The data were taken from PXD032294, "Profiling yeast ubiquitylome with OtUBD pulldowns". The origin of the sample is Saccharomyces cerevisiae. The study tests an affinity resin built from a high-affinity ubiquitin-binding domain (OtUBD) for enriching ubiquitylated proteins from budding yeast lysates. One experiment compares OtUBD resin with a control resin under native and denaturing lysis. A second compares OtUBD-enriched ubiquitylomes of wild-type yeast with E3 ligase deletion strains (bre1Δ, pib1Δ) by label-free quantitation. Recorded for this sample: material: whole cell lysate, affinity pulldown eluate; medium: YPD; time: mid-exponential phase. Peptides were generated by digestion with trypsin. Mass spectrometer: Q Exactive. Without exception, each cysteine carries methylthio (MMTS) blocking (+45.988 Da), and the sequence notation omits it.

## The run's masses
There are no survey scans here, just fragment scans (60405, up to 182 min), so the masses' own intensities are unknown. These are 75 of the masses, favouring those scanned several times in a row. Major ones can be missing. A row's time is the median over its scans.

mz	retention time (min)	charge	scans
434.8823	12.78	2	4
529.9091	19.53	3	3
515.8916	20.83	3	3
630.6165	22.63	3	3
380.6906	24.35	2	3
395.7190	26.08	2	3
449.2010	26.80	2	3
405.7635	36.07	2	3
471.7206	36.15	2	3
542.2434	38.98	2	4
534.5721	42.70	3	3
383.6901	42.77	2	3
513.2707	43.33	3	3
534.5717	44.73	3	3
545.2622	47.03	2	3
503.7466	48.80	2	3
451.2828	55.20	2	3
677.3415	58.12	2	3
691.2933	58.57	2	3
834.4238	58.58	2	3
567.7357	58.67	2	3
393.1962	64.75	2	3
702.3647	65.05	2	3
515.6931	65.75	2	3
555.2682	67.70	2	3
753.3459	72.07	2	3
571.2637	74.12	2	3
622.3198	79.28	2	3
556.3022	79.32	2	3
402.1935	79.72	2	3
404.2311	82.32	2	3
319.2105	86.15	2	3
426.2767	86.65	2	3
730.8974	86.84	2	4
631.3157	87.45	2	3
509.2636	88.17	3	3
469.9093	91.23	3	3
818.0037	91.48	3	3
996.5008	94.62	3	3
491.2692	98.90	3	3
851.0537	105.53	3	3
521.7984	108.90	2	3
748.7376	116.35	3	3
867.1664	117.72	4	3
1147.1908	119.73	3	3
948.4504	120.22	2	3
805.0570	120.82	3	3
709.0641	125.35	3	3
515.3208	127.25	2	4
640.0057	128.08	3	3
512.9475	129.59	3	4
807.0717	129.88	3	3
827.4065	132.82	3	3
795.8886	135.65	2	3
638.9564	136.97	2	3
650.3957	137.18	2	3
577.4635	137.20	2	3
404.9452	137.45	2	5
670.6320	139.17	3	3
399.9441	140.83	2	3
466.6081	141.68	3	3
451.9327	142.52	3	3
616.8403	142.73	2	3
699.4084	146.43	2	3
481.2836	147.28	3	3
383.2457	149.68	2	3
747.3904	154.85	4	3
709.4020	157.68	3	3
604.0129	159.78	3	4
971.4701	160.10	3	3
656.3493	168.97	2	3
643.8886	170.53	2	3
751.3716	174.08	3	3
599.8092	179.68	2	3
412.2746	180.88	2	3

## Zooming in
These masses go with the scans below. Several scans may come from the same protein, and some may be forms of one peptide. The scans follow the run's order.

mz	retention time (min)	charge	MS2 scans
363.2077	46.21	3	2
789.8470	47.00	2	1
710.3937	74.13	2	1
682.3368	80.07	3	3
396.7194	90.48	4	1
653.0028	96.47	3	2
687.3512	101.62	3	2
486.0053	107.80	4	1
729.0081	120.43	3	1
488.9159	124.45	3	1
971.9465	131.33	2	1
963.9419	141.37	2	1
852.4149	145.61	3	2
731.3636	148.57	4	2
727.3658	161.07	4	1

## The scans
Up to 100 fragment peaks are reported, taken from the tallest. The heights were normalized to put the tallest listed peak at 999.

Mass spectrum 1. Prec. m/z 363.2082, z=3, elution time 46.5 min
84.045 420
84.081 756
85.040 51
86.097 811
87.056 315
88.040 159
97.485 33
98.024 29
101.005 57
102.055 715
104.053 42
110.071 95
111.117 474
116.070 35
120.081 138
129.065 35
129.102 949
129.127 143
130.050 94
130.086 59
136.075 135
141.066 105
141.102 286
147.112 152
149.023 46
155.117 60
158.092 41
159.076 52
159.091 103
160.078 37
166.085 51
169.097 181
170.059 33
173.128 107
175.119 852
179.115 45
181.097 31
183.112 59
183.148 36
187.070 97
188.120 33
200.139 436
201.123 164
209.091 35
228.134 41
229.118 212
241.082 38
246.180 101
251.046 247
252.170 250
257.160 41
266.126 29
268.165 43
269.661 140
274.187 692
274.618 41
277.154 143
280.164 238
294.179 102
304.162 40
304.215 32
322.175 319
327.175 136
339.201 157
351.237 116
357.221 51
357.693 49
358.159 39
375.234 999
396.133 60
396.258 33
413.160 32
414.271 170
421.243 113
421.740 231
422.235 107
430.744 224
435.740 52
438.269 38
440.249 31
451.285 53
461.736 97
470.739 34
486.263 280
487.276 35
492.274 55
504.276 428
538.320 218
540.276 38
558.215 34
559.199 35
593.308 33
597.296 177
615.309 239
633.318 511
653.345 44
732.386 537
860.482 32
Candidate peptides:
* NIKVEETVR [99%]
Source protein: Coatomer subunit alpha (COP1, P53622)
Ions assigned:
375.234  y3
175.119  y1
86.097  L/I immonium
84.081  K-NH3 immonium
102.055  E immonium
274.187  y2
732.386  y6
633.318  y5
200.139  a2
504.276  y4
84.045  E-H2O immonium
87.056  a1
486.263  y4-H2O
615.309  y5-H2O
421.740  y7-H2O^2
430.744  y7^2
229.118  internal VE
201.123  internal TV
339.201  b3-NH3
173.128  internal TV-CO
422.235  y7-NH3^2
183.112  internal TV-H2O
357.221  y3-H2O
357.693  y6-H2O^2
179.115  y3-H2O^2
228.134  b2
257.160  y2-NH3
158.092  y1-NH3
358.159  internal VEE
438.269  b4-NH3
188.120  y3^2
860.482  y7

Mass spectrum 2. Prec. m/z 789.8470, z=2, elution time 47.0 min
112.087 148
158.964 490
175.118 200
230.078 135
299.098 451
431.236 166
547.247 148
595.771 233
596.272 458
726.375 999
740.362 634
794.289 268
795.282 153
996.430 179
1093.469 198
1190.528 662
Candidate peptides:
* DNSAPPPYEESESR isolated at M+1 [90%]
Source protein: Activator of C kinase protein 1 (ACK1, Q07622)
Ions assigned:
1190.528  y10
596.272  y10^2 iso1
299.098  b3-H2O
595.771  y10^2
175.118  y1
1093.469  y9
996.430  y8
112.087  R-NH3 immonium
547.247  y9^2
230.078  b2

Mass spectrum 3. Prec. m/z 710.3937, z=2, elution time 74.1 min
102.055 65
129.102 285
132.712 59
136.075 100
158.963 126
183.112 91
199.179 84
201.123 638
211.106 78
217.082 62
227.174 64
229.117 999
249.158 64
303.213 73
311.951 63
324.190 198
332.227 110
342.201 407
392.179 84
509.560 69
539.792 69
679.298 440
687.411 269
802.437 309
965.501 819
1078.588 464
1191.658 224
Candidate peptides:
* EVILYDVQQGKK [99%]
Source protein: Coatomer subunit alpha (COP1, P53622)
Ions assigned:
229.117  b2
965.501  y8
201.123  a2
1078.588  y9
342.201  b3
802.437  y7
129.102  y1-H2O
687.411  y6
1191.658  y10
324.190  b3-H2O
332.227  y3
136.075  Y immonium
392.179  internal LYD
199.179  internal IL-CO
211.106  b2-H2O
539.792  y9^2
102.055  a1
227.174  internal IL

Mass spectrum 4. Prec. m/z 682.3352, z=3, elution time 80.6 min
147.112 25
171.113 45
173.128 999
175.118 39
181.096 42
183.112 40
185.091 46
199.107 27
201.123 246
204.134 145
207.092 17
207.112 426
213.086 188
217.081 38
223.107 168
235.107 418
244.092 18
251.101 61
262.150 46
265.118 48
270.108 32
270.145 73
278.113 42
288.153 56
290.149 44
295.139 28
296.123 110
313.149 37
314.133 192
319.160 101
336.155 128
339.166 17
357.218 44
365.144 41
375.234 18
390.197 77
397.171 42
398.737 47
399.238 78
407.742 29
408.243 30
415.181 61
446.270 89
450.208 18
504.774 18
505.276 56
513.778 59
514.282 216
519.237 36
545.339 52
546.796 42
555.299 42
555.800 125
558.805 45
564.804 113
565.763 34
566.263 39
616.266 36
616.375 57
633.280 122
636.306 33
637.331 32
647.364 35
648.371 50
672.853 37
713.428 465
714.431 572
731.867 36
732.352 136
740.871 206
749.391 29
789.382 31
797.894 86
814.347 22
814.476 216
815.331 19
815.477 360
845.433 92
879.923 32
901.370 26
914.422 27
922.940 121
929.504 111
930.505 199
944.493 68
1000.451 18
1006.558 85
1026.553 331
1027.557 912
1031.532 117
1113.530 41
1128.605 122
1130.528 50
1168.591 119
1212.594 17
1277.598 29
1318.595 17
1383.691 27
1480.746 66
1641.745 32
Candidate peptides:
* SISYNPSQHSVLVNEAN(+0.98)GK [99%]
Source protein: Coatomer subunit alpha (COP1, P53622)
Ions assigned:
173.128  a2
201.123  b2
740.871  y14^2
204.134  y2
732.352  y7
633.280  y6
922.940  y17^2
1168.591  y11
1031.532  y10
319.160  y3
845.433  y8
797.894  y15^2
390.197  y4
270.145  b3-H2O
944.493  y9
1480.746  y14
288.153  b3
365.144  internal SYN
183.112  b2-H2O
313.149  internal PSQ
519.237  y5
731.867  y14-H2O^2
636.306  internal PSQHSV
789.382  y15-NH3^2
295.139  internal PSQ-H2O
1383.691  y13
914.422  y17-NH3^2
147.112  y1
450.208  internal PSQH
244.092  internal AN(+0.98)G

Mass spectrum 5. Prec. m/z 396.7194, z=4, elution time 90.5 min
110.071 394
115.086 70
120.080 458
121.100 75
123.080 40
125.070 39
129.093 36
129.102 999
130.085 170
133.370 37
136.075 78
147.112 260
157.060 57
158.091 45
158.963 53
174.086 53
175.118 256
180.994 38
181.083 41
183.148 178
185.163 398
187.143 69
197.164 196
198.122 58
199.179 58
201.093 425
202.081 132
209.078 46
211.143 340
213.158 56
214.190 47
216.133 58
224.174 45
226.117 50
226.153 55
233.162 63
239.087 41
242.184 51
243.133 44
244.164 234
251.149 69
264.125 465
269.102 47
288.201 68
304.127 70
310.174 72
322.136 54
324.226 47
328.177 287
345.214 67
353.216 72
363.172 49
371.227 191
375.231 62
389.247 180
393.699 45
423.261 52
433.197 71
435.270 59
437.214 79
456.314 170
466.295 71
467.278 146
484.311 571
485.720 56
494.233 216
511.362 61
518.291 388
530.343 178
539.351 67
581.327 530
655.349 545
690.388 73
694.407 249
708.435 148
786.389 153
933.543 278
Candidate peptides:
* KLELINSMHETIR [99%]
Source protein: Coatomer subunit alpha (COP1, P53622)
Ions assigned:
484.311  b4
655.349  y5
110.071  H immonium
518.291  y4
328.177  y5^2
175.118  y1
694.407  b6-NH3
494.233  y8^2
371.227  b3
389.247  y3
456.314  a4
786.389  y6
437.214  y7^2
353.216  b3-H2O
466.295  b4-H2O
288.201  y2
485.720  y8-NH3^2
242.184  b2
214.190  a2
158.091  y1-NH3
393.699  y6^2
224.174  b2-H2O

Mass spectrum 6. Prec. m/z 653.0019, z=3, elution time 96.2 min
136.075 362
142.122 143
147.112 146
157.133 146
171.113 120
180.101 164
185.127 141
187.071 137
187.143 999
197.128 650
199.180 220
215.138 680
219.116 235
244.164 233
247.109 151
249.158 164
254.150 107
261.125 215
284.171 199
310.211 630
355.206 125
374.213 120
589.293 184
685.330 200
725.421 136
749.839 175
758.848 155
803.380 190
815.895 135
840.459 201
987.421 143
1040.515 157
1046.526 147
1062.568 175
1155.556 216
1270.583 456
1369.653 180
Candidate peptides:
* ITLLM(+15.99)VDDAEDEKLAHK [99%]
Source protein: Coatomer subunit alpha (COP1, P53622)
Ions assigned:
187.143  a2
215.138  b2
197.128  b2-H2O
310.211  b3-H2O
1270.583  y11
219.116  internal M(+15.99)V-CO
1155.556  y10
261.125  internal LM(+15.99)
840.459  y7
685.330  y12^2
284.171  y2
1369.653  y12
749.839  y13-H2O^2
758.848  y13^2
247.109  internal M(+15.99)V
157.133  internal LA-CO
147.112  y1
185.127  internal LA
187.071  internal DA
725.421  y6
355.206  y3

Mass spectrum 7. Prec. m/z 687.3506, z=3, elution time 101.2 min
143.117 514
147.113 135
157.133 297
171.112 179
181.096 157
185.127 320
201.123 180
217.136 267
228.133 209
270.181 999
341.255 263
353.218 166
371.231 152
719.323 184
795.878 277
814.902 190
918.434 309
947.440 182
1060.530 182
Candidate peptides:
* VGLVTPTVM(+15.99)DIHTSEM(+15.99)GIK [60%]
Source protein: Lipid droplet-associated triacylglycerol lipase (YPR147C, Q06522), if the peptide is right
Ions assigned:
270.181  b3
918.434  y8
795.878  y14^2
371.231  internal GLVT
147.113  y1

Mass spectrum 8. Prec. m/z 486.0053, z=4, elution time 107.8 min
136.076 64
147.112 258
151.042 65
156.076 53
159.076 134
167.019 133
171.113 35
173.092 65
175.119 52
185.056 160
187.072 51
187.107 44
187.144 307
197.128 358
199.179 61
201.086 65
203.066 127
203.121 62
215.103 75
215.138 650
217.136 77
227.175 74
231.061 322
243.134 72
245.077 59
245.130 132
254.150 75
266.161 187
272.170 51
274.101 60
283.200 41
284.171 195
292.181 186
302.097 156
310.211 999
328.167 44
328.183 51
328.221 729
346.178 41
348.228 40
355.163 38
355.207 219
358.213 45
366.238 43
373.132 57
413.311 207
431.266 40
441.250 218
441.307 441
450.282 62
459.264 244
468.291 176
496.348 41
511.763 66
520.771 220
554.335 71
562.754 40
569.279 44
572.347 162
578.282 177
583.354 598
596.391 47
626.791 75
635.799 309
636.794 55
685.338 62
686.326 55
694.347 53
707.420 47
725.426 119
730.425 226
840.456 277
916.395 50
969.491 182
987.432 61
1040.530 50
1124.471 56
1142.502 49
Compared with scan 6, the neutral mass is about 15.99 Da lighter. Recurring here: scan 6's b2, y1, y2, y3, y6, y7 and y12^2.
Candidate peptides:
* ITLLMVDDAEDEKLAHK [99%]
Source protein: Coatomer subunit alpha (COP1, P53622)
Ions assigned:
310.211  b3-H2O
328.221  b3
215.138  b2
441.307  b4
197.128  b2-H2O
231.061  internal DD
635.799  y11^2
187.144  a2
840.456  y7
147.112  y1
459.264  internal TLLM
520.771  y9^2
355.207  y3
413.311  a4
284.171  y2
266.161  y2-H2O
969.491  y8
578.282  y10^2
468.291  y4
572.347  b5
302.097  internal DDA
159.076  internal DA-CO
245.130  internal LM
203.066  internal DD-CO
725.426  y6
217.136  internal LM-CO
215.103  internal VD
626.791  y11-H2O^2
227.175  internal LL
554.335  b5-H2O
511.763  y9-H2O^2
201.086  internal AE
173.092  internal AE-CO
450.282  y4-H2O
685.338  y12^2
199.179  internal LL-CO
245.077  internal ED
187.072  internal DA
1040.530  y9
596.391  y5
707.420  y6-H2O
358.213  internal LLM
187.107  internal VD-CO
569.279  y10-H2O^2

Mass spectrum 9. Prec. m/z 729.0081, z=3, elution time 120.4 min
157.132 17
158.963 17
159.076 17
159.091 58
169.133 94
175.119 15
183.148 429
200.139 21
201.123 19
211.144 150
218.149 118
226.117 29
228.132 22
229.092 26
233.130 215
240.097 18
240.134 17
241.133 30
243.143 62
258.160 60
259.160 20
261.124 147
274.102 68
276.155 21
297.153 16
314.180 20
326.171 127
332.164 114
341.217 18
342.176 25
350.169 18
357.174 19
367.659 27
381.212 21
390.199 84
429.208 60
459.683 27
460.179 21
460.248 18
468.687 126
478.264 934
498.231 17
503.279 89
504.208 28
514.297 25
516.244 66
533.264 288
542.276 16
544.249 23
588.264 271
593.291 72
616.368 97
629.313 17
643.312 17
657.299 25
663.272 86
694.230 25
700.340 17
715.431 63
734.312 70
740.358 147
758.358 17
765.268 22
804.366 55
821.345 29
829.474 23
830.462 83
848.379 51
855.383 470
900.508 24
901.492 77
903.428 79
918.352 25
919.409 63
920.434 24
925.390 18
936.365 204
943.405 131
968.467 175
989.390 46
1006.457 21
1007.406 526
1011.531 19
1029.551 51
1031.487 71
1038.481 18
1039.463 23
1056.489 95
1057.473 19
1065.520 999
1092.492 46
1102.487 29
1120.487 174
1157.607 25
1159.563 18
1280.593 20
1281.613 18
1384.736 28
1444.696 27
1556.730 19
Candidate peptides:
* NKADSM(+15.99)ASDAIPIDFDPYAK [99%]
Source protein: Coatomer subunit alpha (COP1, P53622)
Ions assigned:
1065.520  y9
478.264  y4
1007.406  b10
855.383  y7
183.148  internal IP-CO
533.264  y9^2
588.264  internal PIDFD
233.130  internal PY-CO
936.365  b9
968.467  y8
1120.487  b11
211.144  internal IP
740.358  y6
261.124  internal PY
943.405  b10-CH4SO
326.171  internal PID
468.687  b9^2
218.149  y2
1056.489  b11-CH4SO
663.272  b6
593.291  y5
734.312  b7
274.102  internal ADS
516.244  b5
243.143  b2
429.208  b4
989.390  b10-H2O
1092.492  a11
1102.487  b11-H2O
226.117  b2-NH3
821.345  b8
504.208  b10^2
367.659  b7^2
459.683  b9-H2O^2
918.352  b9-H2O
657.299  b13-NH3^2
460.179  b9-NH3^2
200.139  y2-H2O
381.212  y3
314.180  b3
201.123  y2-NH3
159.076  internal AS
498.231  b5-H2O
297.153  y5^2

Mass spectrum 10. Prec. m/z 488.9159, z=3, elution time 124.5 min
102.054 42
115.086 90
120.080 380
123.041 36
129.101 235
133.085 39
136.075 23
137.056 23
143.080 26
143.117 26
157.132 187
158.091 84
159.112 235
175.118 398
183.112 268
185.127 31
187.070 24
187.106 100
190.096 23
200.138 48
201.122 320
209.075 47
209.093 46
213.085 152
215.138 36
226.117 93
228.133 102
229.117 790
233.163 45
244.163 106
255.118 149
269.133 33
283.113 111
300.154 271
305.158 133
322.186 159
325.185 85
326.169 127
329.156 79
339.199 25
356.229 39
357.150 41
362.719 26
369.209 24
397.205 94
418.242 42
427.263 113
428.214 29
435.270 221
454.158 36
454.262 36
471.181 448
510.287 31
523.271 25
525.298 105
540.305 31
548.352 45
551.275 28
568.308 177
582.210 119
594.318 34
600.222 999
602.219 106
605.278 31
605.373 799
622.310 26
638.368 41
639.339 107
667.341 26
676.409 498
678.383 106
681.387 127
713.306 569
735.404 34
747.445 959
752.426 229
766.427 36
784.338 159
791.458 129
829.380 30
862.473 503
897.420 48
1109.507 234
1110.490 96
Candidate peptides:
* LNKPDIAIECFR [99%]
Source protein: Coatomer subunit alpha (COP1, P53622)
Ions assigned:
600.222  y4
713.306  y5
471.181  y3
175.118  y1
120.080  F immonium
1109.507  y9
752.426  b7
435.270  b4-H2O
568.308  b5
322.186  y2
784.338  y6
305.158  y2-NH3
326.169  internal PDI
681.387  b6
582.210  y4-H2O
228.133  b2
397.205  internal PDIA
158.091  y1-NH3
200.138  a2
897.420  y7
102.054  E immonium
356.229  b3
454.262  internal KPDI
454.158  y3-NH3
735.404  b7-NH3
510.287  internal PDIAI
551.275  b5-NH3
339.199  b3-NH3
Probable second peptide in the scan: LDAAGILFR, charge 2, m/z 488.28; its peaks: b2 229.117, b3 300.154, b5 428.214, y4 548.352, y5 605.373, y6 676.409, y7 747.445, y8 862.473

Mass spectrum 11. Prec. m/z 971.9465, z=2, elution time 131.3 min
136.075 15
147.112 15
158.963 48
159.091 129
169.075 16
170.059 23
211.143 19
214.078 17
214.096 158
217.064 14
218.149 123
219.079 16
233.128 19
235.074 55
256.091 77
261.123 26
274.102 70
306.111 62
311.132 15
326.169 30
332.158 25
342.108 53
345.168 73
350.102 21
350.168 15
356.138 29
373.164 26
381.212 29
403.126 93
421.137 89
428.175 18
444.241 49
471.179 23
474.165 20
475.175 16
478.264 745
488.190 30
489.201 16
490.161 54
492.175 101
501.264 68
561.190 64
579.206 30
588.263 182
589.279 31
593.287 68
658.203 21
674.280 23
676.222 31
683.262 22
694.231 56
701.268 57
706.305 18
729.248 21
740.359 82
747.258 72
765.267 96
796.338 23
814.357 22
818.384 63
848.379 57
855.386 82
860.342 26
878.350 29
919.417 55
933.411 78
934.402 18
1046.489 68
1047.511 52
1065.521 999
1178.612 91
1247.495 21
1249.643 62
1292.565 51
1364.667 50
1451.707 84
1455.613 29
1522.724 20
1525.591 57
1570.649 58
Compared with scan 9, this peptide measures about 242.12 Da lighter. The peaks in common include that scan's y2, y3, y4, y5, y6, y7 and y9. Shifted by that mass: that scan's b6 to 421.137 (b4 here), b9 to 694.231 (b7 here), b10 to 765.267 (b8 here), b11 to 878.350 (b9 here).
Candidate peptides:
* ADSM(+15.99)ASDAIPIDFDPYAK [90%]
Source protein: Coatomer subunit alpha (COP1, P53622)
Ions assigned:
1065.521  y9
478.264  y4
588.263  internal PIDFD
218.149  y2
492.175  b5
765.267  b8
403.126  b4-H2O
1178.612  y10
421.137  b4
1451.707  y13
740.359  y6
855.386  y7
256.091  b3-H2O
747.258  b8-H2O
274.102  b3
593.287  y5
561.190  b6-H2O
1249.643  y11
306.111  internal SM(+15.99)A
701.268  b8-CH4SO
694.231  b7
235.074  internal SM(+15.99)
1047.511  y9-H2O
1364.667  y12
676.222  b7-H2O
579.206  b6
326.169  internal PID
381.212  y3
878.350  b9
860.342  b9-H2O
261.123  internal PY
332.158  internal PYA
814.357  b9-CH4SO
350.102  internal DSM(+15.99)
1522.724  y14
474.165  b5-H2O
211.143  internal IP
233.128  internal PY-CO
428.175  b5-CH4SO
219.079  internal M(+15.99)A
147.112  y1
136.075  Y immonium
217.064  internal SM(+15.99)-H2O

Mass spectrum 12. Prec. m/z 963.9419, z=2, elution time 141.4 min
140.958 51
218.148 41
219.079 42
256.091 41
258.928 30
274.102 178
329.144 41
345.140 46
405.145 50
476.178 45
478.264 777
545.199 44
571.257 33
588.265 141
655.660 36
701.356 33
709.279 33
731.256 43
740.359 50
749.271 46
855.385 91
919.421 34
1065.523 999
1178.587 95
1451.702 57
Relative to scan 11, the neutral mass is about 16.01 Da lighter. Shared peaks include that scan's b3, y2, y4, y6, y7, y9 and y13. Moved by the same mass: that scan's b8 to 749.271.
Candidate peptides:
* ADSMASDAIPIDFDPYAK [99%]
Source protein: Coatomer subunit alpha (COP1, P53622)
Ions assigned:
1065.523  y9
478.264  y4
274.102  b3
588.265  internal PIDFD
855.385  y7
1451.702  y13
405.145  b4
740.359  y6
345.140  internal ASDA
749.271  b8
476.178  b5
545.199  b6-H2O
731.256  b8-H2O
219.079  internal SM
256.091  b3-H2O
218.148  y2
919.421  y17-H2O^2

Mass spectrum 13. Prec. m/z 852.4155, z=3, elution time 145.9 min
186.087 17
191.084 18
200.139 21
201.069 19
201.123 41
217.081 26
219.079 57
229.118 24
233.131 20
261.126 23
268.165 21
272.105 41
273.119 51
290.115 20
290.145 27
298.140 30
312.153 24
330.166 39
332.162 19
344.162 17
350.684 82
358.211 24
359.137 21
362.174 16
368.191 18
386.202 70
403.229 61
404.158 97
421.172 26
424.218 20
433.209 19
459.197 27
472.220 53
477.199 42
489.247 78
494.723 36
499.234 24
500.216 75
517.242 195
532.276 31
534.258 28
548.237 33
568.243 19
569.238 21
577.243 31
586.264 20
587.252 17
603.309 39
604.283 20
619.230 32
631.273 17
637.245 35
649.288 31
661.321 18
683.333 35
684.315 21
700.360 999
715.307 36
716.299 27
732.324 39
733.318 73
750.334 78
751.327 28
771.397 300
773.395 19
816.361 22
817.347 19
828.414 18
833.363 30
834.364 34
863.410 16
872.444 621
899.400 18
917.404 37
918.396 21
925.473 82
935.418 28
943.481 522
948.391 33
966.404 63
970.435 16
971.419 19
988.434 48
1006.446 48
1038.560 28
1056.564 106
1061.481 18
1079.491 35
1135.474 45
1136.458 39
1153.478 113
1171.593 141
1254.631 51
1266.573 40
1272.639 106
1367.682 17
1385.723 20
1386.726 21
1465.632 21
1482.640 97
Candidate peptides: no confident match

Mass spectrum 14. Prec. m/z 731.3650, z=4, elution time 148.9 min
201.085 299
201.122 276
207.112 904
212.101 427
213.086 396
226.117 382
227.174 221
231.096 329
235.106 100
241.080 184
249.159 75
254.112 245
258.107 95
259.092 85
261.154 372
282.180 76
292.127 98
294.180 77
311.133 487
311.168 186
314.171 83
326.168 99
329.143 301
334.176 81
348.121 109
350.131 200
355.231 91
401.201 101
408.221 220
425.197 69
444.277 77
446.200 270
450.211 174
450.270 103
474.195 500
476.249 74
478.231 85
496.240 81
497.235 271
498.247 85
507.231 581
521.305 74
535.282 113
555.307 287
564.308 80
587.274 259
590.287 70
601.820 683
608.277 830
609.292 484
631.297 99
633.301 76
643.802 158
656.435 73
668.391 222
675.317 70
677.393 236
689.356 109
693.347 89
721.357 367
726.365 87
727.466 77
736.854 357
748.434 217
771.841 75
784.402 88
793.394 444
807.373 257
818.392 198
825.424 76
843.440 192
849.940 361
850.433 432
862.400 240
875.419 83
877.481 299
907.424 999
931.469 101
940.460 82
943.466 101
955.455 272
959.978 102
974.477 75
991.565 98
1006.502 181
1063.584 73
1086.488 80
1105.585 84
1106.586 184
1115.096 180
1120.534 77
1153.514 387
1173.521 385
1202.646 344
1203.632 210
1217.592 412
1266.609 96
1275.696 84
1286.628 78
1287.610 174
Candidate peptides:
* LIQEALAQGNASLAEM(+15.99)IYQTQHSFDK [90%]
Source protein: Coatomer subunit alpha (COP1, P53622)
Ions assigned:
907.424  y15^2
1153.514  y9
555.307  b5
807.373  y13^2
862.400  y7
668.391  b6
227.174  b2
1266.609  y10
355.231  b3
478.231  y4-H2O
875.419  y15-CH4SO^2
496.240  y4
633.301  y5
771.841  y12^2

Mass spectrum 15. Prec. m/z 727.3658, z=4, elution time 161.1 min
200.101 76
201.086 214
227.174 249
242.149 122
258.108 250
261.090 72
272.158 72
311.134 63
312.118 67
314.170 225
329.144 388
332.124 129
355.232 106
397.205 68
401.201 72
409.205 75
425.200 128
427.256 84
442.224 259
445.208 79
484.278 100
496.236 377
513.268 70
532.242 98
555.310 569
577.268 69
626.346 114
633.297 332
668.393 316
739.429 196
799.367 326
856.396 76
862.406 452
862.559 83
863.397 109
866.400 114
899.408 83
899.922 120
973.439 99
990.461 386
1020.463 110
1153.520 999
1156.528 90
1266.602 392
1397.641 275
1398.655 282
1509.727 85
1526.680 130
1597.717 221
Against scan 14, the neutral mass is about 16.00 Da lighter. The peaks in common include scan 14's b3, b5, b6, y4, y5, y7, y9 and y10. Moved by the same mass, divided by the ion's charge: that scan's y13^2 to 799.367, y15^2 to 899.408.
Candidate peptides:
* LIQEALAQGNASLAEMIYQTQHSFDK [99%]
Source protein: Coatomer subunit alpha (COP1, P53622)
Ions assigned:
1153.520  y9
555.310  b5
862.406  y7
1266.602  y10
329.144  internal QEA
990.461  y8
496.236  y4
633.297  y5
799.367  y13^2
668.393  b6
1398.655  y11 iso1
1397.641  y11
442.224  internal IQEA
258.108  internal QE
227.174  b2
314.170  internal EAL
1597.717  y13
201.086  internal EA
739.429  b7
1526.680  y12
332.124  internal AEM
242.149  internal IQ
1020.463  y18^2
355.232  b3
484.278  b4
973.439  y8-NH3
899.408  y15^2
445.208  internal LAEM
200.101  internal AQ
409.205  y3
272.158  internal ASL
401.201  internal SLAE
261.090  internal EM
577.268  y9^2
311.134  internal QEA-H2O

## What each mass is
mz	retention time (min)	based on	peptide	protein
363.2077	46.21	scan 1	NIKVEETVR	COP1
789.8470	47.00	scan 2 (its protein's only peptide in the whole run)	DNSAPPPYEESESR isolated at M+1	ACK1 (rests on one peptide)
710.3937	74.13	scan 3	EVILYDVQQGKK	COP1
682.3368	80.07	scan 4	SISYNPSQHSVLVNEAN(+0.98)GK	COP1
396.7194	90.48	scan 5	KLELINSMHETIR	COP1
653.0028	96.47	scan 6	ITLLM(+15.99)VDDAEDEKLAHK	COP1
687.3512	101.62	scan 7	VGLVTPTVM(+15.99)DIHTSEM(+15.99)GIK (uncertain)	YPR147C, if the peptide is right
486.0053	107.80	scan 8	ITLLMVDDAEDEKLAHK	COP1
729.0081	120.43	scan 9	NKADSM(+15.99)ASDAIPIDFDPYAK	COP1
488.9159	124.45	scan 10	LNKPDIAIECFR	COP1
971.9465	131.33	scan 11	ADSM(+15.99)ASDAIPIDFDPYAK	COP1
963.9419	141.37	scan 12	ADSMASDAIPIDFDPYAK	COP1
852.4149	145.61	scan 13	no label	-
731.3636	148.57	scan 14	LIQEALAQGNASLAEM(+15.99)IYQTQHSFDK	COP1
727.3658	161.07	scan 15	LIQEALAQGNASLAEMIYQTQHSFDK	COP1

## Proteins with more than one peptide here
- Scans 1, 3, 4, 5, 6, 8, 9, 10, 11, 12, 14 and 15: 9 peptides of Coatomer subunit alpha (COP1, P53622). These scans cover residues 375-393, 450-458, 475-486, 521-533, 681-706, 1003-1014, 1020-1036 and 1127-1146 of its 1201 residues.